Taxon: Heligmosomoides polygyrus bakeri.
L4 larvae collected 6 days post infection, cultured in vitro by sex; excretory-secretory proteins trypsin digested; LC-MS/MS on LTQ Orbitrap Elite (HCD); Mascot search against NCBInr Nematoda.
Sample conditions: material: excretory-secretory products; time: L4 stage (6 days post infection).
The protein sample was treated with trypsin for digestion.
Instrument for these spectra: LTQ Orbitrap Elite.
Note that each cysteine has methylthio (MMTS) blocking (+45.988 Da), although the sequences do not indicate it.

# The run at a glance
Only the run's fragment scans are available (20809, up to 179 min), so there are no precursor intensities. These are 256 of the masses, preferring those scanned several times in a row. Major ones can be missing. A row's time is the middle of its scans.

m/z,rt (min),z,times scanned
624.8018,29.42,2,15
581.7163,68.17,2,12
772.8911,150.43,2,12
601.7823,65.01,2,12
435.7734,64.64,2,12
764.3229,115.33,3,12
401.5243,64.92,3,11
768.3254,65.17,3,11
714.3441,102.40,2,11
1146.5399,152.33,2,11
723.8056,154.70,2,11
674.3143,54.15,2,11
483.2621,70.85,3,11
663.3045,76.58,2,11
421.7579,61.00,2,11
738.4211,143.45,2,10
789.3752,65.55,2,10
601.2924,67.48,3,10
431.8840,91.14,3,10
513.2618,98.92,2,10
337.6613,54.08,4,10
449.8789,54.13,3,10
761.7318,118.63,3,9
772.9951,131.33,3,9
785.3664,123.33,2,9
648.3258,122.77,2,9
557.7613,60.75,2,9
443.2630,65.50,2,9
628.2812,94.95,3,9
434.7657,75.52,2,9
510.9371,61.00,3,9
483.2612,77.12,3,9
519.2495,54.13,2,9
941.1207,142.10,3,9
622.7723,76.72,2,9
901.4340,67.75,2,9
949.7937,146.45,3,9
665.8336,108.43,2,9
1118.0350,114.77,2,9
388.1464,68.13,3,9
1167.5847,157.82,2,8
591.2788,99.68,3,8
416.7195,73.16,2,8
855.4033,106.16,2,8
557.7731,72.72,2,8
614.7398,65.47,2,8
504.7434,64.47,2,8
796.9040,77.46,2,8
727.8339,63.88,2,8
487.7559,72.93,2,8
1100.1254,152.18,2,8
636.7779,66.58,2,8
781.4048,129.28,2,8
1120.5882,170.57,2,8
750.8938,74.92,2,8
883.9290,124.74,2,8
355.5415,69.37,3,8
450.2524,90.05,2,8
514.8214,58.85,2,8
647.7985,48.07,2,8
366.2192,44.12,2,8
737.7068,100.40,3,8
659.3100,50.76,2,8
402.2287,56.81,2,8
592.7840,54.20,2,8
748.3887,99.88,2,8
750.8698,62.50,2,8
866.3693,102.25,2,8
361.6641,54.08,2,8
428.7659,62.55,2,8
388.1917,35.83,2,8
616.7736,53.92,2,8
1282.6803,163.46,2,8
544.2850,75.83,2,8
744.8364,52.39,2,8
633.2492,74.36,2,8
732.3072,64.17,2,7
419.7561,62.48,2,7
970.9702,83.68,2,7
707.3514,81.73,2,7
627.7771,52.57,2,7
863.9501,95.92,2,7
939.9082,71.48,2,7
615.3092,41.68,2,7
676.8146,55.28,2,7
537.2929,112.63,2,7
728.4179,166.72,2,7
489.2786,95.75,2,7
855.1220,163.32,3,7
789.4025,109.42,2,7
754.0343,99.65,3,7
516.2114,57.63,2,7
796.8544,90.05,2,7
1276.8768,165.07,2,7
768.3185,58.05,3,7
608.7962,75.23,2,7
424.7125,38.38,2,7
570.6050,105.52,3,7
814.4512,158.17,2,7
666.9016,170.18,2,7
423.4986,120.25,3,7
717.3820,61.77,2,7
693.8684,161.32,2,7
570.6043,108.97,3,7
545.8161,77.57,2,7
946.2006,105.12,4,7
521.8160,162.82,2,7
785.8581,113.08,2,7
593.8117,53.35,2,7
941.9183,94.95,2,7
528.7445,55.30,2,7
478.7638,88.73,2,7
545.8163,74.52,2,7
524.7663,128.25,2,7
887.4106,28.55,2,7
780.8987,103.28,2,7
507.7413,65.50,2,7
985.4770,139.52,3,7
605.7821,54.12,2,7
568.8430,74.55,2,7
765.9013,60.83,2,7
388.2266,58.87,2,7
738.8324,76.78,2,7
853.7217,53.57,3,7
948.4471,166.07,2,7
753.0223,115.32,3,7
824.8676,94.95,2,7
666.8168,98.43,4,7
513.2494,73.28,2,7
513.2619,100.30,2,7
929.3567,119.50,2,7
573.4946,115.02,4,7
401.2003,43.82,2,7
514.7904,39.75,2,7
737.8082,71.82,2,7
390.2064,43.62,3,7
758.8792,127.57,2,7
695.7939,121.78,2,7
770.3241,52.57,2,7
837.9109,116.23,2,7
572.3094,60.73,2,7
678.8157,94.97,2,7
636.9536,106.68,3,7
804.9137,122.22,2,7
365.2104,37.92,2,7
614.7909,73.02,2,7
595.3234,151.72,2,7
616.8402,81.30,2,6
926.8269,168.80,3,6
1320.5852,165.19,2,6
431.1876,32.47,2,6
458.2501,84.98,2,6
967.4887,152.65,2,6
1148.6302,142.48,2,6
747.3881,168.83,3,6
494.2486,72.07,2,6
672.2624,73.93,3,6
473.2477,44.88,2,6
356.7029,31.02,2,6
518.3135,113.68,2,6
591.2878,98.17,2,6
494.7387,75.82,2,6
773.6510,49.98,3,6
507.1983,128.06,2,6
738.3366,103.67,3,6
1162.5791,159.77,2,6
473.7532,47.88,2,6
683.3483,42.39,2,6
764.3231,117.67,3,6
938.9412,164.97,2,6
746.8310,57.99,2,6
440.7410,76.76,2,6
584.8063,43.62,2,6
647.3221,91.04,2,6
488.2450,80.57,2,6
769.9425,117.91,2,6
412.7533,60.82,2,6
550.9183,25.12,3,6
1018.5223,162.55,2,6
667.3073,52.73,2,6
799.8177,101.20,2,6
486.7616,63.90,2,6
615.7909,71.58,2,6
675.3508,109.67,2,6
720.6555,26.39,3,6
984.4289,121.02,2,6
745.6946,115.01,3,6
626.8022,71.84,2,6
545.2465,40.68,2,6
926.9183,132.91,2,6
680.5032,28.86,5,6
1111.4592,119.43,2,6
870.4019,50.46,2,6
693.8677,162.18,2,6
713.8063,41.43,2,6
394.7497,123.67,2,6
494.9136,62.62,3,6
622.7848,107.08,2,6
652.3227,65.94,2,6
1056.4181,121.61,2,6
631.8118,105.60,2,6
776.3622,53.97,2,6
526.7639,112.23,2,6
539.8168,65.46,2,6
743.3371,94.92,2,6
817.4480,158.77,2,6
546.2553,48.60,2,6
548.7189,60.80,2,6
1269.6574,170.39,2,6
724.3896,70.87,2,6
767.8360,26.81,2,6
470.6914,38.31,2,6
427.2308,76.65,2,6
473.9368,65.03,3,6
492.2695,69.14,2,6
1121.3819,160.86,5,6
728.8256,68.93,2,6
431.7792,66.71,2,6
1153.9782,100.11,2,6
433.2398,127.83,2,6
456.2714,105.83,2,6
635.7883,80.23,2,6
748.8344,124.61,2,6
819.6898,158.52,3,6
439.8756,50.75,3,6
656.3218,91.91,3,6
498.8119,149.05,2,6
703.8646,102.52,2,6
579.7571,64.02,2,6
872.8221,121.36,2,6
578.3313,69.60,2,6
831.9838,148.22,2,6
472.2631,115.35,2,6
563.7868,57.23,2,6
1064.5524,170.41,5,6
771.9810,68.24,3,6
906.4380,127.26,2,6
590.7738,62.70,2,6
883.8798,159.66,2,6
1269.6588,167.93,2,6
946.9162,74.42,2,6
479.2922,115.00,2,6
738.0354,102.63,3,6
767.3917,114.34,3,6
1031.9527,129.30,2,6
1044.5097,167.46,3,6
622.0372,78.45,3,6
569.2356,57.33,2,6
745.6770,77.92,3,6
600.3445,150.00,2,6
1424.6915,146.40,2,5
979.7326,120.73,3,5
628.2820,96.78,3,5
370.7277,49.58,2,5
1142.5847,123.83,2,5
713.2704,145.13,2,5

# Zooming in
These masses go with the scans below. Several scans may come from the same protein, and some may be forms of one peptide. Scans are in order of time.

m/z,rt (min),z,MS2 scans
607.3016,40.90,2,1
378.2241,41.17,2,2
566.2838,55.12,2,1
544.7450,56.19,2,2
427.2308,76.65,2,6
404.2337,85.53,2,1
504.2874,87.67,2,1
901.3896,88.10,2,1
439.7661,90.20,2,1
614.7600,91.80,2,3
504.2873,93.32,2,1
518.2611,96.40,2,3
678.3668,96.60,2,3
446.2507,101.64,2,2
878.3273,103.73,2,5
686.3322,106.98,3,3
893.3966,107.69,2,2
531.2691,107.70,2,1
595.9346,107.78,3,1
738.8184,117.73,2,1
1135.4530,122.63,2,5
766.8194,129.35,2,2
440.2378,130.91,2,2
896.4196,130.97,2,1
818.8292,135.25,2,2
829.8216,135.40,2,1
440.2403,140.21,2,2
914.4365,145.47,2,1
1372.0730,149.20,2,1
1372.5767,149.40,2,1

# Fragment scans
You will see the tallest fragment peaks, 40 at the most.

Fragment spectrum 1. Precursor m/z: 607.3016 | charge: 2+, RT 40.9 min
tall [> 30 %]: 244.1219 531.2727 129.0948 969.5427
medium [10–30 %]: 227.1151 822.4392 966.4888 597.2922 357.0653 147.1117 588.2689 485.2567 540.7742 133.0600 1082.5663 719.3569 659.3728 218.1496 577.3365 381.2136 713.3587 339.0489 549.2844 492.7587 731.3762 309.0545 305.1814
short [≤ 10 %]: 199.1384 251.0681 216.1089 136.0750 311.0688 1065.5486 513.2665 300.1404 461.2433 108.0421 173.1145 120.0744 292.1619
Ranked matches: unassigned

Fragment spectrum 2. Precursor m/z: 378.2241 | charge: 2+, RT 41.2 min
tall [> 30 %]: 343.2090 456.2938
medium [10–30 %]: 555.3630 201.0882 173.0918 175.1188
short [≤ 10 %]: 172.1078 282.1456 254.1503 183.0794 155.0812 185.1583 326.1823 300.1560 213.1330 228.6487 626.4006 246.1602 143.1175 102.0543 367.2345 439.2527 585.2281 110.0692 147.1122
Ranked matches:
#1 EAVLPAR: firm, 99%
From: GST N-terminal domain-containing protein (HPBE_LOCUS19798, A0A183GCB3)
Identified fragments: 343.2090 [y3], 456.2938 [y4], 555.3630 [y5], 201.0882 [b2], 173.0918 [a2], 175.1188 [y1], 282.1456 [b3-H2O], 183.0794 [b2-H2O], 326.1823 [y3-NH3], 300.1560 [b3], 228.6487 [y4++], 626.4006 [y6], 246.1602 [y2], 102.0543 [a1]

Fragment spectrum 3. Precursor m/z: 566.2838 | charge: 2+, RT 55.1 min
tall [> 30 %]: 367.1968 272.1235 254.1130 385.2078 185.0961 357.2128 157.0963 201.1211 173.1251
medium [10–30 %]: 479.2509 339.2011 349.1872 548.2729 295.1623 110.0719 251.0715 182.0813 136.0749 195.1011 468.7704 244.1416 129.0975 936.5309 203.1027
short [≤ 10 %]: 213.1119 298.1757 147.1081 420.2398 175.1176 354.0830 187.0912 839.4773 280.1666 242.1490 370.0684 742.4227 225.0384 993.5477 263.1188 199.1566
Ranked matches: unassigned

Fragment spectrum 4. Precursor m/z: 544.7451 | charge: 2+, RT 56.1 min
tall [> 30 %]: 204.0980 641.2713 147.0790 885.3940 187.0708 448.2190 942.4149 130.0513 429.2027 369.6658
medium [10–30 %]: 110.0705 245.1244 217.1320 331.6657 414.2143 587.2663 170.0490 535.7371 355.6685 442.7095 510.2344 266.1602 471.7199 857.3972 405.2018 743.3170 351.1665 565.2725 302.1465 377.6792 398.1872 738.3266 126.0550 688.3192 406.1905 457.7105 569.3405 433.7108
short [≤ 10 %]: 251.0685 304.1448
Ranked matches:
#1 HKDEMPFGQ: firm, 99%
From: GST N-terminal domain-containing protein (HPBE_LOCUS19798, A0A183GCB3)
Identified fragments: 204.0980 [y2], 641.2713 [b5], 147.0790 [y1], 885.3940 [b7], 187.0708 [y2-NH3], 448.2190 [y4], 942.4149 [b8], 130.0513 [y1-NH3], 369.6658 [b6++], 110.0705 [imm. H], 535.7371 [prec-H2O++], 510.2344 [b4], 266.1602 [b2], 857.3972 [a7], 351.1665 [y3], 738.3266 [b6]

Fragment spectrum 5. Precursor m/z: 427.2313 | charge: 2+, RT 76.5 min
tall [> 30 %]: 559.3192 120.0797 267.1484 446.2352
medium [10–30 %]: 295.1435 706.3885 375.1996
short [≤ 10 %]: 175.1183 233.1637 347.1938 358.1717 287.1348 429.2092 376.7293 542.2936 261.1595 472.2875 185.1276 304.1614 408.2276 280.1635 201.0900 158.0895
Ranked matches:
#1 FFIAAER: firm, 99%
From: Sushi domain-containing protein (HPBE_LOCUS1973, A0A183F730)
Identified fragments: 559.3192 [y5], 120.0797 [imm. F], 267.1484 [a2], 446.2352 [y4], 295.1435 [b2], 706.3885 [y6], 375.1996 [y3], 175.1183 [y1], 233.1637 [int. FI-CO], 358.1717 [y3-NH3], 287.1348 [y2-NH3], 429.2092 [y4-NH3], 542.2936 [y5-NH3], 261.1595 [int. FI], 185.1276 [int. IA], 304.1614 [y2], 408.2276 [b3], 280.1635 [y5++], 158.0895 [y1-NH3]

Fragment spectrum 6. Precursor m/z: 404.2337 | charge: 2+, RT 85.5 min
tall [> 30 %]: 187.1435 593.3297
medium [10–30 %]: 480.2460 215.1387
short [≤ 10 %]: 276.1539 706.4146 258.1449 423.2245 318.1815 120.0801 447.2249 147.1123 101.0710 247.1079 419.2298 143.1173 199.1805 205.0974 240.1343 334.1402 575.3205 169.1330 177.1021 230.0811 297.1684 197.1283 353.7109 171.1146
Ranked matches:
#1 TLLGFEK: firm, 99%
From: GST N-terminal domain-containing protein (HPBE_LOCUS19798, A0A183GCB3)
Identified fragments: 187.1435 [a2], 593.3297 [y5], 480.2460 [y4], 215.1387 [b2], 276.1539 [y2], 706.4146 [y6], 258.1449 [y2-H2O], 423.2245 [y3], 318.1815 [int. LGF], 120.0801 [imm. F], 447.2249 [int. LGFE], 147.1123 [y1], 143.1173 [int. LG-CO], 205.0974 [int. GF], 334.1402 [int. GFE], 575.3205 [y5-H2O], 177.1021 [int. GF-CO], 297.1684 [y5++], 197.1283 [b2-H2O], 353.7109 [y6++], 171.1146 [int. LG]

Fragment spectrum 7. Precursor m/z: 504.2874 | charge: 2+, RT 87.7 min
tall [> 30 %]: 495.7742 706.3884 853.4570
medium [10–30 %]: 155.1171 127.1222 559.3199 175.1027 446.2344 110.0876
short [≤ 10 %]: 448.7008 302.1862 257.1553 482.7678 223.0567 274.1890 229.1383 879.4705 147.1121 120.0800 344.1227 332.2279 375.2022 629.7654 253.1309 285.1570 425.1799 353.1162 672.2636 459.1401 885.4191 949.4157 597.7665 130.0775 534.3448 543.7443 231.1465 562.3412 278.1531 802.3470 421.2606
Relative to scan 5, this peptide measures about 154.11 Da heavier. The peaks in common include that scan's y3, y4, y5 and y6. Moved by the same mass: scan 5's b3 to 562.3412 (b4 here).
Ranked matches:
#1 [Delta:H(2)C(2)]-KFFIAAER: fair, 80%
From: Sushi domain-containing protein (HPBE_LOCUS1973, A0A183F730), if the peptide is right
Identified fragments: 495.7742 [prec-NH3++], 706.3884 [y6], 853.4570 [y7], 155.1171 [b1], 127.1222 [a1], 559.3199 [y5], 446.2344 [y4], 302.1862 [b2], 274.1890 [a2], 120.0800 [imm. F], 375.2022 [y3], 285.1570 [b2-NH3], 534.3448 [a4], 562.3412 [b4], 421.2606 [a3]

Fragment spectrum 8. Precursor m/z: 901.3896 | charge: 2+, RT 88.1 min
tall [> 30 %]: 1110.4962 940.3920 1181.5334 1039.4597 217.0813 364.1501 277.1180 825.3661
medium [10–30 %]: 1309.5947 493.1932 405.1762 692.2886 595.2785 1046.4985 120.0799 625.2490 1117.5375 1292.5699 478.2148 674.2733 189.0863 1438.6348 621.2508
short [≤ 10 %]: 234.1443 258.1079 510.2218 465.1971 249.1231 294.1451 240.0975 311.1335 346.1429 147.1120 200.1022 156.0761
Ranked matches:
#1 SEFEQAAVDSIM[Oxidation]DESK: firm, 99%
From: GST N-terminal domain-containing protein (HPBE_LOCUS19798, A0A183GCB3)
Identified fragments: 1110.4962 [y10], 940.3920 [y8], 1181.5334 [y11], 1039.4597 [y9], 217.0813 [b2], 364.1501 [b3], 277.1180 [int. EF], 825.3661 [y7], 1309.5947 [y12], 493.1932 [b4], 405.1762 [int. FEQ], 692.2886 [b6], 1046.4985 [y10-CH4SO], 120.0799 [imm. F], 625.2490 [y5], 1117.5375 [y11-CH4SO], 1292.5699 [y12-NH3], 478.2148 [y4], 674.2733 [b6-H2O], 189.0863 [a2], 1438.6348 [y13], 621.2508 [b5], 234.1443 [y2], 258.1079 [int. EQ], 465.1971 [a4], 249.1231 [int. EF-CO], 240.0975 [int. EQ-H2O], 346.1429 [b3-H2O], 147.1120 [y1], 200.1022 [int. QA]

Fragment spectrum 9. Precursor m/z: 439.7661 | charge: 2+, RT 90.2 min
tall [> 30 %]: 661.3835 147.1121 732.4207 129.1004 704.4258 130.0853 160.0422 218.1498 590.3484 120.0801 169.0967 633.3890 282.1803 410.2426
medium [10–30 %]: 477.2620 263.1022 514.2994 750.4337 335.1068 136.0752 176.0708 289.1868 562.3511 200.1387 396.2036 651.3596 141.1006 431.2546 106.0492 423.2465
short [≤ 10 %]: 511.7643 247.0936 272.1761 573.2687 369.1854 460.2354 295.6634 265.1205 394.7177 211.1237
Ranked matches:
#1 [Delta:H(2)C(2)]-RFFLAAK: fair, 80%
From: Sushi domain-containing protein (HPBE_LOCUS1973, A0A183F730), if the peptide is right
Identified fragments: 661.3835 [b5], 147.1121 [y1], 732.4207 [b6], 704.4258 [a6], 130.0853 [y1-NH3], 218.1498 [y2], 590.3484 [b4], 120.0801 [imm. F], 633.3890 [a5], 477.2620 [b3], 289.1868 [y3], 562.3511 [a4], 200.1387 [y2-H2O], 431.2546 [prec-NH3++], 460.2354 [b3-NH3]

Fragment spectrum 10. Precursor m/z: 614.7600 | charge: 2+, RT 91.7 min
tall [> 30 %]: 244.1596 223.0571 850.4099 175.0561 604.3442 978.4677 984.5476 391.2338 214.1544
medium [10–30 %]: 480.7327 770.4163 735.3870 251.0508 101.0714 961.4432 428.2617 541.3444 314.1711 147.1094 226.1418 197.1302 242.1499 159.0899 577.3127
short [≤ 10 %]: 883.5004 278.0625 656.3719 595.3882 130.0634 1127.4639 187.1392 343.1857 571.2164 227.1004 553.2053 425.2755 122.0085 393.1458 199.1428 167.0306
Ranked matches:
#1 TCQDGTWFPK: firm, 99%
From: Sushi domain-containing protein (HPBE_LOCUS1973, A0A183F730)
Identified fragments: 223.0571 [a2], 850.4099 [y7], 978.4677 [y8], 391.2338 [y3], 480.7327 [y8-H2O++], 735.3870 [y6], 251.0508 [b2], 101.0714 [imm. Q], 961.4432 [y8-NH3], 159.0899 [imm. W], 577.3127 [y4], 1127.4639 [y9]

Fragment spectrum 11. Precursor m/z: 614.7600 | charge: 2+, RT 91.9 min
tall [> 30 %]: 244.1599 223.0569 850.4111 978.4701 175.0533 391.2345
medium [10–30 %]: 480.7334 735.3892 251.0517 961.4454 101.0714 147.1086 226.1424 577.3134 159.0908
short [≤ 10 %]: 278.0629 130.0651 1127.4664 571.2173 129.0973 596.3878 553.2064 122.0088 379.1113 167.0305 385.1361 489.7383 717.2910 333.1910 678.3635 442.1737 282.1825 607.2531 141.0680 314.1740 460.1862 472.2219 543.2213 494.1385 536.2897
Same precursor as scan 10 and at about the same time. Recurring here: that scan's b2, y3, y4, y6, y7, y8 and y9.
Ranked matches:
#1 TCQDGTWFPK: firm, 99%
From: Sushi domain-containing protein (HPBE_LOCUS1973, A0A183F730)
Identified fragments: 223.0569 [a2], 850.4111 [y7], 978.4701 [y8], 391.2345 [y3], 480.7334 [y8-H2O++], 735.3892 [y6], 251.0517 [b2], 961.4454 [y8-NH3], 101.0714 [imm. Q], 577.3134 [y4], 159.0908 [imm. W], 278.0629 [int. CQ], 1127.4664 [y9], 379.1113 [b3], 489.7383 [y8++], 678.3635 [y5], 460.1862 [int. DGTW], 494.1385 [b4]

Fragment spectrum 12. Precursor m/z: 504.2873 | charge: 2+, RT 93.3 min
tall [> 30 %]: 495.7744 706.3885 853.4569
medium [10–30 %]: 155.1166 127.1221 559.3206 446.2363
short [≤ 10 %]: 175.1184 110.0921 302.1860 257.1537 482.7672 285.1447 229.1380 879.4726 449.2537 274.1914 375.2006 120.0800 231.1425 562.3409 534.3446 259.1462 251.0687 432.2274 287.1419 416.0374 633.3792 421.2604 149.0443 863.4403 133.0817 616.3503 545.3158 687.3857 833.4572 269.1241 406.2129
Against scan 5, the neutral mass is about 154.11 Da heavier. The peaks in common include that scan's y1, y3, y4, y5 and y6. Moved by the same mass: scan 5's b2 to 449.2537 (b3 here), b3 to 562.3409 (b4 here).
Ranked matches:
#1 [Delta:H(2)C(2)]-KFFIAAER: good, 90%
From: Sushi domain-containing protein (HPBE_LOCUS1973, A0A183F730)
Identified fragments: 495.7744 [prec-NH3++], 706.3885 [y6], 853.4569 [y7], 155.1166 [b1], 127.1221 [a1], 559.3206 [y5], 446.2363 [y4], 175.1184 [y1], 302.1860 [b2], 449.2537 [b3], 274.1914 [a2], 375.2006 [y3], 120.0800 [imm. F], 562.3409 [b4], 534.3446 [a4], 432.2274 [b3-NH3], 633.3792 [b5], 421.2604 [a3], 616.3503 [b5-NH3], 545.3158 [b4-NH3], 687.3857 [b6-NH3], 833.4572 [b7]

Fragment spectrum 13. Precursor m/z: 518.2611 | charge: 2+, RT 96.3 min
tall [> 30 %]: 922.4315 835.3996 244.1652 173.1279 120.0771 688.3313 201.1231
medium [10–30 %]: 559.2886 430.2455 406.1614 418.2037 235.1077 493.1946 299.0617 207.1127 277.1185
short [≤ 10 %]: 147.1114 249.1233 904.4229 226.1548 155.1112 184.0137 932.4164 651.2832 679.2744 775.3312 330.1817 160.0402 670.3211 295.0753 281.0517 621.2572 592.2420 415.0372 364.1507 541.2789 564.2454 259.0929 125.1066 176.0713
Ranked matches:
#1 LSFEEWPK: firm, 99%
From: GST N-terminal domain-containing protein (HPBE_LOCUS19798, A0A183GCB3)
Identified fragments: 922.4315 [y7], 835.3996 [y6], 244.1652 [y2], 173.1279 [a2], 688.3313 [y5], 201.1231 [b2], 559.2886 [y4], 430.2455 [y3], 406.1614 [int. FEE], 418.2037 [y6++], 235.1077 [int. SF], 493.1946 [int. SFEE], 207.1127 [int. SF-CO], 277.1185 [int. FE], 147.1114 [y1], 249.1233 [int. FE-CO], 904.4229 [y7-H2O], 226.1548 [y2-H2O], 330.1817 [b3-H2O], 670.3211 [y5-H2O], 592.2420 [int. FEEW], 364.1507 [int. SFE], 541.2789 [y4-H2O], 259.0929 [int. EE]

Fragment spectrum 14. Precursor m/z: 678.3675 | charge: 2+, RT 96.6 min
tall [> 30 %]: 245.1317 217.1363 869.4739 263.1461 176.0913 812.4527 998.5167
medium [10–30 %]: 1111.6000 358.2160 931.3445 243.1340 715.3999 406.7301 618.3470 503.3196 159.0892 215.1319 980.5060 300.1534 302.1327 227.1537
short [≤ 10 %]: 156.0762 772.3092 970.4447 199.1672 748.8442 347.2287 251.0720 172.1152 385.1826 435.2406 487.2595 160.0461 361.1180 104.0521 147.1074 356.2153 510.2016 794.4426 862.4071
Ranked matches:
#1 MLLEGPPN[Deamidated]GVSLK: firm, 99%
From: Sushi domain-containing protein (HPBE_LOCUS1973, A0A183F730)
Identified fragments: 245.1317 [b2], 217.1363 [a2], 869.4739 [y9], 812.4527 [y8], 998.5167 [y10], 1111.6000 [y11], 358.2160 [b3], 243.1340 [int. LE], 715.3999 [y7], 406.7301 [y8++], 618.3470 [y6], 503.3196 [y5], 980.5060 [y10-H2O], 300.1534 [int. LEG], 347.2287 [y3], 435.2406 [y9++], 487.2595 [b4], 104.0521 [imm. M], 794.4426 [y8-H2O]

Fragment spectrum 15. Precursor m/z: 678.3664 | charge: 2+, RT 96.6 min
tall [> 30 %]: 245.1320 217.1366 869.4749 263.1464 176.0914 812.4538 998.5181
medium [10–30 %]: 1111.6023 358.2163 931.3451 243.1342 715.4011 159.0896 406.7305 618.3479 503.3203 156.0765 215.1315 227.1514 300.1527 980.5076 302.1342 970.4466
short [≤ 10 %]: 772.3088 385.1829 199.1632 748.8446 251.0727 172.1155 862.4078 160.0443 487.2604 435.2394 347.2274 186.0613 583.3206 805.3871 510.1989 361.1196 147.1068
The same precursor as scan 14 and at about the same time. Recurring here: scan 14's y6, y7, y8, y8++, y9, y9++, y10 and y11.
Ranked matches:
#1 MLLEGPPN[Deamidated]GVSLK: firm, 99%
From: Sushi domain-containing protein (HPBE_LOCUS1973, A0A183F730)
Identified fragments: 245.1320 [b2], 217.1366 [a2], 869.4749 [y9], 812.4538 [y8], 998.5181 [y10], 1111.6023 [y11], 358.2163 [b3], 243.1342 [int. LE], 715.4011 [y7], 406.7305 [y8++], 618.3479 [y6], 503.3203 [y5], 980.5076 [y10-H2O], 487.2604 [b4], 435.2394 [y9++], 347.2274 [y3]

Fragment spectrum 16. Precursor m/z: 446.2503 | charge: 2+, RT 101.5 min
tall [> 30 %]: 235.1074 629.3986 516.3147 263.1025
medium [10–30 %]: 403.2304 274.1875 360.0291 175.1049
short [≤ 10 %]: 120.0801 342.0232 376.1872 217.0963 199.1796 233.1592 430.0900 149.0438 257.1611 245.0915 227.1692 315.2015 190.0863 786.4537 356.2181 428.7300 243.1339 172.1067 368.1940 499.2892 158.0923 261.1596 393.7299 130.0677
Ranked matches:
#1 DFLLEVR: good, 95%
From: GST N-terminal domain-containing protein (HPBE_LOCUS19798, A0A183GCB3)
Identified fragments: 235.1074 [a2], 629.3986 [y5], 516.3147 [y4], 263.1025 [b2], 403.2304 [y3], 274.1875 [y2], 120.0801 [imm. F], 376.1872 [b3], 257.1611 [y2-NH3], 245.0915 [b2-H2O], 315.2015 [y5++], 356.2181 [int. LLE], 243.1339 [int. LE], 499.2892 [y4-NH3], 158.0923 [y1-NH3], 261.1596 [int. FL]

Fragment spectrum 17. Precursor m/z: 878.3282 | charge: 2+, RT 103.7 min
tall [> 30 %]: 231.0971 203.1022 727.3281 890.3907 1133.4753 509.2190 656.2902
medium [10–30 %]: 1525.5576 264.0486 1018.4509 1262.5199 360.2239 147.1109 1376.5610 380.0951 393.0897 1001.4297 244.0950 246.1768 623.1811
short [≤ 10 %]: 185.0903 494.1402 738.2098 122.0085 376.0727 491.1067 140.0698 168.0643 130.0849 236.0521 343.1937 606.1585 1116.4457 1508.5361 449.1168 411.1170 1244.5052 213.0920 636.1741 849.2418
Ranked matches:
#1 TECNEDQYAFCNVK: firm, 99%
From: Sushi domain-containing protein (HPBE_LOCUS1973, A0A183F730)
Identified fragments: 231.0971 [b2], 203.1022 [a2], 727.3281 [y6], 890.3907 [y7], 1133.4753 [y9], 509.2190 [y4], 656.2902 [y5], 1525.5576 [y12], 264.0486 [int. CN], 1018.4509 [y8], 1262.5199 [y10], 360.2239 [y3], 147.1109 [y1], 1376.5610 [y11], 380.0951 [b3], 393.0897 [int. ECN], 1001.4297 [y8-NH3], 244.0950 [int. NE], 623.1811 [b5], 494.1402 [b4], 738.2098 [b6], 130.0849 [y1-NH3], 236.0521 [int. CN-CO], 343.1937 [y3-NH3], 606.1585 [b5-NH3], 1116.4457 [y9-NH3], 1508.5361 [y12-NH3], 411.1170 [int. FCN], 1244.5052 [y10-H2O], 849.2418 [b7-NH3]

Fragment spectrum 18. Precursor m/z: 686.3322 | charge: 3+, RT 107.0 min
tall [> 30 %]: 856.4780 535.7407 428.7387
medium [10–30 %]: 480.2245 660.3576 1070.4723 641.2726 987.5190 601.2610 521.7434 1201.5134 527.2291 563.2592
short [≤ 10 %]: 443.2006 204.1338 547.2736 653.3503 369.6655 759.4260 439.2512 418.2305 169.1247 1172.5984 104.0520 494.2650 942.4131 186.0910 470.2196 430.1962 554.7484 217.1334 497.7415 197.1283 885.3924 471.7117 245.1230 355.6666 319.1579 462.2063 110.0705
Compared with scan 4, the neutral mass is about 968.50 Da heavier. The peaks in common include that scan's b5, b6++, b7 and b8. Moved by the same mass: scan 4's y2 to 1172.5984 (y11 here).
Ranked matches:
#1 HKDEMPFGQMPVLEVDGK: firm, 99%
From: GST N-terminal domain-containing protein (HPBE_LOCUS19798, A0A183GCB3)
Identified fragments: 856.4780 [y8], 535.7407 [b9++], 428.7387 [y8++], 660.3576 [y6], 1070.4723 [b9], 641.2726 [b5], 987.5190 [y9], 601.2610 [b10++], 1201.5134 [b10], 527.2291 [b9-NH3++], 443.2006 [b7++], 204.1338 [y2], 547.2736 [y5], 653.3503 [int. PVLEVD], 369.6655 [b6++], 759.4260 [y7], 418.2305 [y4], 1172.5984 [y11], 104.0520 [imm. M], 494.2650 [y9++], 942.4131 [b8], 197.1283 [int. PV], 885.3924 [b7], 471.7117 [b8++], 319.1579 [y3], 110.0705 [imm. H]

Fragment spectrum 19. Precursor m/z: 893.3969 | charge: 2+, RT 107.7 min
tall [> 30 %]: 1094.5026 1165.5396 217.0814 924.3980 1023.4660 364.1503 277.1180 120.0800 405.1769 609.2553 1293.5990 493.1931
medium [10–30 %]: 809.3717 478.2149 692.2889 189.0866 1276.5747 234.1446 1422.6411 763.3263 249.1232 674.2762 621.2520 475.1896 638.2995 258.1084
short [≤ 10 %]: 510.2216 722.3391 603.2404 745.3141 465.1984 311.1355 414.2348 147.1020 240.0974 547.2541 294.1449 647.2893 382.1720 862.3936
Against scan 8, the neutral mass is about 15.99 Da lighter. The peaks in common include scan 8's b2, b3, b4, b5, b6, y2 and y4. Shifted by that mass: scan 8's y5 to 609.2553, y7 to 809.3717, y8 to 924.3980, y9 to 1023.4660, y10 to 1094.5026.
Ranked matches:
#1 SEFEQAAVDSIMDESK: firm, 99%
From: GST N-terminal domain-containing protein (HPBE_LOCUS19798, A0A183GCB3)
Identified fragments: 1094.5026 [y10], 1165.5396 [y11], 217.0814 [b2], 924.3980 [y8], 1023.4660 [y9], 364.1503 [b3], 277.1180 [int. EF], 120.0800 [imm. F], 405.1769 [int. FEQ], 609.2553 [y5], 1293.5990 [y12], 493.1931 [b4], 809.3717 [y7], 478.2149 [y4], 692.2889 [b6], 189.0866 [a2], 1276.5747 [y12-NH3], 234.1446 [y2], 1422.6411 [y13], 763.3263 [b7], 249.1232 [int. EF-CO], 674.2762 [b6-H2O], 621.2520 [b5], 638.2995 [y12-H2O++], 258.1084 [int. EQ], 722.3391 [y6], 603.2404 [b5-H2O], 745.3141 [b7-H2O], 465.1984 [a4], 240.0974 [int. EQ-H2O], 862.3936 [b8]

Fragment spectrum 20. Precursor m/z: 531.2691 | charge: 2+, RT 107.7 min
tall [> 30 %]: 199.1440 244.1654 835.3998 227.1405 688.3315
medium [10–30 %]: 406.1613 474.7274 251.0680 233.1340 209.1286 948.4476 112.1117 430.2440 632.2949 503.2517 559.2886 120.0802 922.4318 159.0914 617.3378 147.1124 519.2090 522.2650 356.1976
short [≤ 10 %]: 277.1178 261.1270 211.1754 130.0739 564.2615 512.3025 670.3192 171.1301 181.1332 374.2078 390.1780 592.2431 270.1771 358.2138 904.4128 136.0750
Relative to scan 13, this peptide measures about 26.02 Da heavier. Shared peaks include scan 13's y1, y2, y3, y4, y5, y6 and y7. Shifted by that mass: that scan's b2 to 227.1405.
Ranked matches:
#1 [Delta:H(2)C(2)]-LSFEEWPK: good, 85%
From: GST N-terminal domain-containing protein (HPBE_LOCUS19798, A0A183GCB3)
Identified fragments: 199.1440 [a2], 244.1654 [y2], 835.3998 [y6], 227.1405 [b2], 688.3315 [y5], 406.1613 [int. FEE], 209.1286 [b2-H2O], 112.1117 [a1], 430.2440 [y3], 632.2949 [b5], 503.2517 [b4], 559.2886 [y4], 120.0802 [imm. F], 922.4318 [y7], 159.0914 [imm. W], 147.1124 [y1], 522.2650 [prec-H2O++], 356.1976 [b3-H2O], 277.1178 [int. FE], 670.3192 [y5-H2O], 374.2078 [b3], 592.2431 [int. FEEW], 904.4128 [y7-H2O]

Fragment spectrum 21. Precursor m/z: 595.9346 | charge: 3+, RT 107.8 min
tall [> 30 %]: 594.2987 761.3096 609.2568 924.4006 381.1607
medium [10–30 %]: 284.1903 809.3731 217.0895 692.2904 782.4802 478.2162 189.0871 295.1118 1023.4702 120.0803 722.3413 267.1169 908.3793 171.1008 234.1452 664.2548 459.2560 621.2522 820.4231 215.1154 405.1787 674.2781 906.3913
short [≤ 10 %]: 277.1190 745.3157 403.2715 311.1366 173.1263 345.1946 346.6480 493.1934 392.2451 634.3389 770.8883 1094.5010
Same neutral mass as scan 19, in a different charge state and at about the same time. Recurring here: scan 19's y2, y4, y5, y6, y7, y8, y9 and y10.
Ranked matches:
#1 SEFEQAAVDSIMDESK: firm, 99%
From: GST N-terminal domain-containing protein (HPBE_LOCUS19798, A0A183GCB3)
Identified fragments: 609.2568 [y5], 924.4006 [y8], 809.3731 [y7], 692.2904 [b6], 478.2162 [y4], 189.0871 [a2], 1023.4702 [y9], 120.0803 [imm. F], 722.3413 [y6], 234.1452 [y2], 621.2522 [b5], 405.1787 [int. FEQ], 674.2781 [b6-H2O], 906.3913 [y8-H2O], 277.1190 [int. EF], 745.3157 [b7-H2O], 493.1934 [b4], 1094.5010 [y10]

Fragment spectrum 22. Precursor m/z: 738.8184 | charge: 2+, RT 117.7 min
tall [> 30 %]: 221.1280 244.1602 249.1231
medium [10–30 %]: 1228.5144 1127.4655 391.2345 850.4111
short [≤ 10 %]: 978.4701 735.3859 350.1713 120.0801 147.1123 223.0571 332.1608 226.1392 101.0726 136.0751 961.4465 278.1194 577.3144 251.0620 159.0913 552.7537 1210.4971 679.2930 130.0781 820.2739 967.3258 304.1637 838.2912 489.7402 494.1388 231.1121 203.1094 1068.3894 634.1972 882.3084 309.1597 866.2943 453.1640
Compared with scan 10, the neutral mass is about 248.12 Da heavier. Recurring here: scan 10's y3, y4, y6, y7, y8 and y9.
Ranked matches:
#1 TFTCQDGTWFPK: firm, 99%
From: Sushi domain-containing protein (HPBE_LOCUS1973, A0A183F730)
Identified fragments: 221.1280 [a2], 249.1231 [b2], 1228.5144 [y10], 1127.4655 [y9], 391.2345 [y3], 850.4111 [y7], 978.4701 [y8], 735.3859 [y6], 350.1713 [b3], 120.0801 [imm. F], 147.1123 [y1], 332.1608 [b3-H2O], 101.0726 [imm. Q], 961.4465 [y8-NH3], 577.3144 [y4], 159.0913 [imm. W], 1210.4971 [y10-H2O], 679.2930 [y11-H2O++], 489.7402 [y8++], 494.1388 [int. TCQD], 231.1121 [b2-H2O], 1068.3894 [b9-H2O], 882.3084 [b8-H2O]

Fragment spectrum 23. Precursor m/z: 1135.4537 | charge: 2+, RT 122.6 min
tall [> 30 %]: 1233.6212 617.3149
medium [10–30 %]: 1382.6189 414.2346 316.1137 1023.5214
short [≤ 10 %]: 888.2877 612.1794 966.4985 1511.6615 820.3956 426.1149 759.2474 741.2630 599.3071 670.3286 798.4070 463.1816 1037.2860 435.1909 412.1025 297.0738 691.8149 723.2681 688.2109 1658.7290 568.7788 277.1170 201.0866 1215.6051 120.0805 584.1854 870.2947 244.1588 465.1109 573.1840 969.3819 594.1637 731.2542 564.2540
Ranked matches:
#1 AEDFCFECPP[Oxidation]GPAGAAGQP[Oxidation]GPK: fair, 70%
From: Col_cuticle_N domain-containing protein (HPBE_LOCUS20419, A0A183GDS4), if the peptide is right
Identified fragments: 1233.6212 [y14], 617.3149 [y14++], 1382.6189 [y15], 414.2346 [y4], 316.1137 [b3], 1023.5214 [y12], 888.2877 [b7], 612.1794 [b5], 966.4985 [y11], 1511.6615 [y16], 426.1149 [int. CFE], 759.2474 [b6], 798.4070 [y9], 463.1816 [b4], 1037.2860 [b8], 412.1025 [int. DFC], 297.0738 [int. FC], 691.8149 [y15++], 1658.7290 [y17], 277.1170 [int. FE], 201.0866 [b2], 120.0805 [imm. F], 584.1854 [a5], 573.1840 [int. FCFE], 969.3819 [y19-NH3++], 594.1637 [b5-H2O], 731.2542 [a6]

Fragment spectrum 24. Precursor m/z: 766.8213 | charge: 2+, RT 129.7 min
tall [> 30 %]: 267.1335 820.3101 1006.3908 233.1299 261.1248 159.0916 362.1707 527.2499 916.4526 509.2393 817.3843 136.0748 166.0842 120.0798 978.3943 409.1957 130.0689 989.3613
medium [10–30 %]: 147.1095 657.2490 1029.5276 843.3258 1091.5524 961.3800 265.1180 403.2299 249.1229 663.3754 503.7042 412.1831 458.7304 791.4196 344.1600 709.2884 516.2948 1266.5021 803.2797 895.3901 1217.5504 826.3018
Ranked matches:
#1 YPDDSNQWPYTF: good, 85%
From: Sushi domain-containing protein (HPBE_LOCUS1973, A0A183F730)
Identified fragments: 267.1335 [y2], 820.3101 [b7], 1006.3908 [b8], 233.1299 [a2], 261.1248 [b2], 159.0916 [imm. W], 362.1707 [int. PYT], 527.2499 [y4], 509.2393 [y4-H2O], 136.0748 [imm. Y], 166.0842 [y1], 120.0798 [imm. F], 978.3943 [a8], 989.3613 [b8-NH3], 657.2490 [int. PDDSNQ], 265.1180 [int. YT], 249.1229 [y2-H2O], 412.1831 [y3-H2O], 344.1600 [int. PYT-H2O], 1266.5021 [b10], 803.2797 [b7-NH3]

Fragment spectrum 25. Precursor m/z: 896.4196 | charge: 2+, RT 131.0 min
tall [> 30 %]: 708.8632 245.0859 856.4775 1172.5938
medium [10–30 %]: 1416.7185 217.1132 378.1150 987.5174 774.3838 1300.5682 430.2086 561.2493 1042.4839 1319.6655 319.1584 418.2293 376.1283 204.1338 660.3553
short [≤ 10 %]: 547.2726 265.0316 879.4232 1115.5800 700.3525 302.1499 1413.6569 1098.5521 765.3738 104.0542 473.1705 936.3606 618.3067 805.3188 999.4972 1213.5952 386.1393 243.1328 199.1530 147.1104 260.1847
Compared with scan 18, this peptide measures about 265.15 Da lighter. Recurring here: that scan's y2, y3, y4, y5, y6, y8, y9 and y11. Moved by the same mass: scan 18's b9 to 805.3188 (b7 here), b10 to 936.3606 (b8 here).
Ranked matches:
#1 DEMPFGQMPVLEVDGK: firm, 99%
From: GST N-terminal domain-containing protein (HPBE_LOCUS19798, A0A183GCB3)
Identified fragments: 708.8632 [y13++], 856.4775 [y8], 1172.5938 [y11], 1416.7185 [y13], 987.5174 [y9], 774.3838 [y14++], 430.2086 [int. PFGQ], 561.2493 [int. PFGQM], 1319.6655 [y12], 319.1584 [y3], 418.2293 [y4], 204.1338 [y2], 660.3553 [y6], 547.2726 [y5], 1115.5800 [y10], 700.3525 [y13-NH3++], 302.1499 [int. PFG], 1098.5521 [y10-NH3], 765.3738 [y14-H2O++], 104.0542 [imm. M], 473.1705 [b4], 936.3606 [b8], 805.3188 [b7], 243.1328 [int. LE], 147.1104 [y1]
Another precursor seems to contribute: CDLLEEYNFNEDLK, 2+, precursor 895.88. Ions: 265.0316 [b2], 378.1150 [b3], 618.3067 [y5], 879.4232 [y7], 1042.4839 [y8], 1300.5682 [y10], 1413.6569 [y11]

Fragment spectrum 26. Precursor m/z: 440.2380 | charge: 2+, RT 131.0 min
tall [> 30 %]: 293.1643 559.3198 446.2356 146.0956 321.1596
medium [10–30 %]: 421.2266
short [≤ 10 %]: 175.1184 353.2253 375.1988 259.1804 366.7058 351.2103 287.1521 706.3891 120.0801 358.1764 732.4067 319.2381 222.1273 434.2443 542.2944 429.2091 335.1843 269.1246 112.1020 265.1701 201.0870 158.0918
Compared with scan 5, the neutral mass is about 26.01 Da heavier. Recurring here: that scan's y1, y3, y4, y5 and y6. Shifted by that mass: scan 5's b2 to 321.1596, b3 to 434.2443.
Ranked matches:
#1 [Delta:H(2)C(2)]-FFIAAER: fair, 80%
From: Sushi domain-containing protein (HPBE_LOCUS1973, A0A183F730), if the peptide is right
Identified fragments: 293.1643 [a2], 559.3198 [y5], 446.2356 [y4], 146.0956 [a1], 321.1596 [b2], 175.1184 [y1], 375.1988 [y3], 706.3891 [y6], 120.0801 [imm. F], 358.1764 [y3-NH3], 434.2443 [b3], 542.2944 [y5-NH3], 429.2091 [y4-NH3], 201.0870 [int. AE], 158.0918 [y1-NH3]

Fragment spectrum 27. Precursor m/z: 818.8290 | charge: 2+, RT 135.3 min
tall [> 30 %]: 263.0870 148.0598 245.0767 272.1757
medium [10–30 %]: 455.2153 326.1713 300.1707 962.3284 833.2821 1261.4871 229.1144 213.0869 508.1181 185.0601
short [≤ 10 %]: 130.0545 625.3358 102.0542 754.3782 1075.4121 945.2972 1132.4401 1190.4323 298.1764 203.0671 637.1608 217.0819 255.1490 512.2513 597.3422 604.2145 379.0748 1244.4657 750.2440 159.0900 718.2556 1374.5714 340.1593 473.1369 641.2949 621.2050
Ranked matches:
#1 WLPDIECNDEIDE: firm, 99%
From: Sushi domain-containing protein (HPBE_LOCUS1973, A0A183F730)
Identified fragments: 263.0870 [y2], 148.0598 [y1], 245.0767 [y2-H2O], 272.1757 [a2], 455.2153 [int. PDIE], 326.1713 [int. LPD], 300.1707 [b2], 1261.4871 [b10], 213.0869 [int. PD], 508.1181 [int. ECND], 625.3358 [b5], 102.0542 [imm. E], 754.3782 [b6], 1132.4401 [b9], 512.2513 [b4], 597.3422 [a5], 604.2145 [int. PDIEC], 379.0748 [int. CND], 1244.4657 [b10-NH3], 159.0900 [imm. W], 718.2556 [int. PDIECN], 1374.5714 [b11]

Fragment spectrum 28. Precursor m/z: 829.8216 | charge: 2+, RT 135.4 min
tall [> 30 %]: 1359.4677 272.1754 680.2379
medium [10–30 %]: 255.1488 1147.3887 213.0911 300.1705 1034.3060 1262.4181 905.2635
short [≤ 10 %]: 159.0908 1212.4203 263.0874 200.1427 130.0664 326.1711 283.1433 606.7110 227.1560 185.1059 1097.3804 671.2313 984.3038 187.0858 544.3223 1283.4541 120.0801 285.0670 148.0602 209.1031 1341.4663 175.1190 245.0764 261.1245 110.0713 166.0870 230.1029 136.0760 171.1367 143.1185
Against scan 27, the neutral mass is about 21.99 Da heavier. Recurring here: scan 27's b2, y1 and y2.
Ranked matches:
#1 WLPDIECNDEIDE with a sodium ion in place of a proton (+21.982 Da); the site is not settled: good, 90%
From: Sushi domain-containing protein (HPBE_LOCUS1973, A0A183F730)
Identified fragments: 1359.4677 [y11], 272.1754 [a2], 1147.3887 [y9], 300.1705 [b2], 1034.3060 [y8], 1262.4181 [y10], 905.2635 [y7], 159.0908 [imm. W], 263.0874 [y2], 326.1711 [int. LPD], 148.0602 [y1], 1341.4663 [y11-H2O], 245.0764 [y2-H2O]

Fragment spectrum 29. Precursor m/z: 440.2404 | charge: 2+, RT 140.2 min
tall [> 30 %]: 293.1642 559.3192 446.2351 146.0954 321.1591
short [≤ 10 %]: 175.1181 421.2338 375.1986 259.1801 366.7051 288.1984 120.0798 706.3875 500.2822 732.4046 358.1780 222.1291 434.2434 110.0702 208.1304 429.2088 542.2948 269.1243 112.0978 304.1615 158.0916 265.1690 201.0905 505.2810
Against scan 5, this peptide measures about 26.02 Da heavier. Shared peaks include scan 5's y1, y2, y3, y4, y5 and y6. Moved by the same mass: that scan's b2 to 321.1591, b3 to 434.2434.
Ranked matches:
#1 [Delta:H(2)C(2)]-FFIAAER: fair, 75%
From: Sushi domain-containing protein (HPBE_LOCUS1973, A0A183F730), if the peptide is right
Identified fragments: 293.1642 [a2], 559.3192 [y5], 446.2351 [y4], 146.0954 [a1], 321.1591 [b2], 175.1181 [y1], 375.1986 [y3], 120.0798 [imm. F], 706.3875 [y6], 434.2434 [b3], 429.2088 [y4-NH3], 542.2948 [y5-NH3], 304.1615 [y2], 158.0916 [y1-NH3], 505.2810 [b4]

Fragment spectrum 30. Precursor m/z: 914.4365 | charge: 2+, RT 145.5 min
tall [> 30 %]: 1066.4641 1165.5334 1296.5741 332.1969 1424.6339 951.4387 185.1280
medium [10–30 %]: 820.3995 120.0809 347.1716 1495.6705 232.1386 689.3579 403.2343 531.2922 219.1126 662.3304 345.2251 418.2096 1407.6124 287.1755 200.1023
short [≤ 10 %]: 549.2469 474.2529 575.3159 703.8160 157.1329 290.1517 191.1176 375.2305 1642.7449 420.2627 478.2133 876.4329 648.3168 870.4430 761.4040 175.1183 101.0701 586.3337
Ranked matches:
#1 IAFAQMVDMMNTEIGR at M+1: firm, 99%
From: Serine protease K12H4.7 (HPBE_LOCUS12226, A0A3P8CTT8)
Identified fragments: 1066.4641 [y9], 1165.5334 [y10], 1296.5741 [y11], 332.1969 [b3], 1424.6339 [y12], 951.4387 [y8], 185.1280 [b2], 820.3995 [y7], 120.0809 [imm. F], 347.1716 [int. FAQ], 1495.6705 [y13], 232.1386 [y2], 689.3579 [y6], 403.2343 [b4], 531.2922 [b5], 219.1126 [int. AF], 662.3304 [b6], 345.2251 [y3], 418.2096 [int. AFAQ], 1407.6124 [y12-NH3], 200.1023 [int. AQ], 575.3159 [y5], 703.8160 [y12-H2O++], 157.1329 [a2], 290.1517 [int. AFA], 191.1176 [int. AF-CO], 1642.7449 [y14], 478.2133 [int. FAQM], 876.4329 [b8], 761.4040 [b7], 175.1183 [y1], 101.0701 [imm. Q]

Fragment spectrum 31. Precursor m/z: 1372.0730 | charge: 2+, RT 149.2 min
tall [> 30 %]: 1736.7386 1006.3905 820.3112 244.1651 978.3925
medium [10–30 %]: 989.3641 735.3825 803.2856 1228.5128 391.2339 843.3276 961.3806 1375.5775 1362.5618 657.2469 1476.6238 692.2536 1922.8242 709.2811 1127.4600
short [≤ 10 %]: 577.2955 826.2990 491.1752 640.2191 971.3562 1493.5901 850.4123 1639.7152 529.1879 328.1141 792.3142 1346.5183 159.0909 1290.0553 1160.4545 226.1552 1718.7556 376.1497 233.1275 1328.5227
Ranked matches:
#1 YPDDSNQWPYTFTCQDGTWFPK at M+1: firm, 99%
From: Sushi domain-containing protein (HPBE_LOCUS1973, A0A183F730)
Identified fragments: 1736.7386 [y14], 1006.3905 [b8], 820.3112 [b7], 244.1651 [y2], 978.3925 [a8], 989.3641 [b8-NH3], 735.3825 [y6], 803.2856 [b7-NH3], 1228.5128 [y10], 391.2339 [y3], 1375.5775 [y11], 1362.5618 [prec-H2O++], 657.2469 [int. PDDSNQ], 1476.6238 [y12], 692.2536 [b6], 1922.8242 [y15], 1127.4600 [y9], 491.1752 [b4], 850.4123 [y7], 529.1879 [int. PDDSN], 328.1141 [int. PDD], 792.3142 [a7], 159.0909 [imm. W], 226.1552 [y2-H2O], 376.1497 [b3], 233.1275 [a2]

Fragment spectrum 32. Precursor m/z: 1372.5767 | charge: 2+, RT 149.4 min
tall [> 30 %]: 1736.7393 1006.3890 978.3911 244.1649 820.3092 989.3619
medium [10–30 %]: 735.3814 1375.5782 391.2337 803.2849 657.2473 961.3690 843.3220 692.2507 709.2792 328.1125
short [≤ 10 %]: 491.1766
Ranked matches:
#1 YPDDSNQWPYTFTCQDGTWFPK at M+2: good, 90%
From: Sushi domain-containing protein (HPBE_LOCUS1973, A0A183F730)
Identified fragments: 1736.7393 [y14], 1006.3890 [b8], 978.3911 [a8], 244.1649 [y2], 820.3092 [b7], 989.3619 [b8-NH3], 735.3814 [y6], 1375.5782 [y11], 391.2337 [y3], 803.2849 [b7-NH3], 657.2473 [int. PDDSNQ], 692.2507 [b6], 328.1125 [int. PDD], 491.1766 [b4]

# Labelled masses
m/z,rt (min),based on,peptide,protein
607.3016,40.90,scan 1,not assigned,-
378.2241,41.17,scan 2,EAVLPAR,GST N-terminal domain-containing protein (A0A183GCB3)
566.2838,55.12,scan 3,not assigned,-
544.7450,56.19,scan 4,HKDEMPFGQ,GST N-terminal domain-containing protein (A0A183GCB3)
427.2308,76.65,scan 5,FFIAAER,Sushi domain-containing protein (A0A183F730)
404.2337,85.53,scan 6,TLLGFEK,GST N-terminal domain-containing protein (A0A183GCB3)
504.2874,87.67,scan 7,[Delta:H(2)C(2)]-KFFIAAER (uncertain),"Sushi domain-containing protein (A0A183F730), if the peptide is right"
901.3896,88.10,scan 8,SEFEQAAVDSIM[Oxidation]DESK,GST N-terminal domain-containing protein (A0A183GCB3)
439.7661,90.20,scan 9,[Delta:H(2)C(2)]-RFFLAAK (uncertain),"Sushi domain-containing protein (A0A183F730), if the peptide is right"
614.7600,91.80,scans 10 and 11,TCQDGTWFPK,Sushi domain-containing protein (A0A183F730)
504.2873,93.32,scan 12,[Delta:H(2)C(2)]-KFFIAAER,Sushi domain-containing protein (A0A183F730)
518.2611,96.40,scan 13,LSFEEWPK,GST N-terminal domain-containing protein (A0A183GCB3)
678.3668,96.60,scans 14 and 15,MLLEGPPN[Deamidated]GVSLK,Sushi domain-containing protein (A0A183F730)
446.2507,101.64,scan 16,DFLLEVR,GST N-terminal domain-containing protein (A0A183GCB3)
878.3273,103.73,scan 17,TECNEDQYAFCNVK,Sushi domain-containing protein (A0A183F730)
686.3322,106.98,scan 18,HKDEMPFGQMPVLEVDGK,GST N-terminal domain-containing protein (A0A183GCB3)
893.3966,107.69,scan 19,SEFEQAAVDSIMDESK,GST N-terminal domain-containing protein (A0A183GCB3)
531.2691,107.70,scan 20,[Delta:H(2)C(2)]-LSFEEWPK,GST N-terminal domain-containing protein (A0A183GCB3)
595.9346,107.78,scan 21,SEFEQAAVDSIMDESK,GST N-terminal domain-containing protein (A0A183GCB3)
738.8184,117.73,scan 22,TFTCQDGTWFPK,Sushi domain-containing protein (A0A183F730)
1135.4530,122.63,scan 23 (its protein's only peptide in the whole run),AEDFCFECPP[Oxidation]GPAGAAGQP[Oxidation]GPK (uncertain),"Col_cuticle_N domain-containing protein (A0A183GDS4), if the peptide is right (rests on one peptide)"
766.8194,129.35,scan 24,YPDDSNQWPYTF,Sushi domain-containing protein (A0A183F730)
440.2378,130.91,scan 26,[Delta:H(2)C(2)]-FFIAAER (uncertain),"Sushi domain-containing protein (A0A183F730), if the peptide is right"
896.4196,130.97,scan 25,DEMPFGQMPVLEVDGK,GST N-terminal domain-containing protein (A0A183GCB3)
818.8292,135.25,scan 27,WLPDIECNDEIDE,Sushi domain-containing protein (A0A183F730)
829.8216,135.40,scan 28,"WLPDIECNDEIDE plus a sodium ion in place of a proton (+21.982 Da), site not determined",Sushi domain-containing protein (A0A183F730)
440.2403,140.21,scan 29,[Delta:H(2)C(2)]-FFIAAER (uncertain),"Sushi domain-containing protein (A0A183F730), if the peptide is right"
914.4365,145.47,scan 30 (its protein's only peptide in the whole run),IAFAQMVDMMNTEIGR at M+1,Serine protease K12H4.7 (A0A3P8CTT8) (rests on one peptide)
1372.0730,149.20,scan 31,YPDDSNQWPYTFTCQDGTWFPK at M+1,Sushi domain-containing protein (A0A183F730)
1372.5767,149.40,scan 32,YPDDSNQWPYTFTCQDGTWFPK at M+2,Sushi domain-containing protein (A0A183F730)

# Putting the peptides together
- Scans 2, 4, 6, 8, 13, 16, 18, 19, 20, 21 and 25: 8 peptides of GST N-terminal domain-containing protein (HPBE_LOCUS19798, A0A183GCB3). These scans cover residues 39-64, 86-108, 113-119 and 128-134 of its 184 residues.
- Scans 5, 10, 11, 12, 14, 15, 17, 22, 24, 27, 28, 31 and 32: 9 peptides of Sushi domain-containing protein (HPBE_LOCUS1973, A0A183F730). These scans cover residues 1-13, 102-137, 143-150 and 194-206 of its 206 residues. Scans 7, 9, 26 and 29 may belong here too.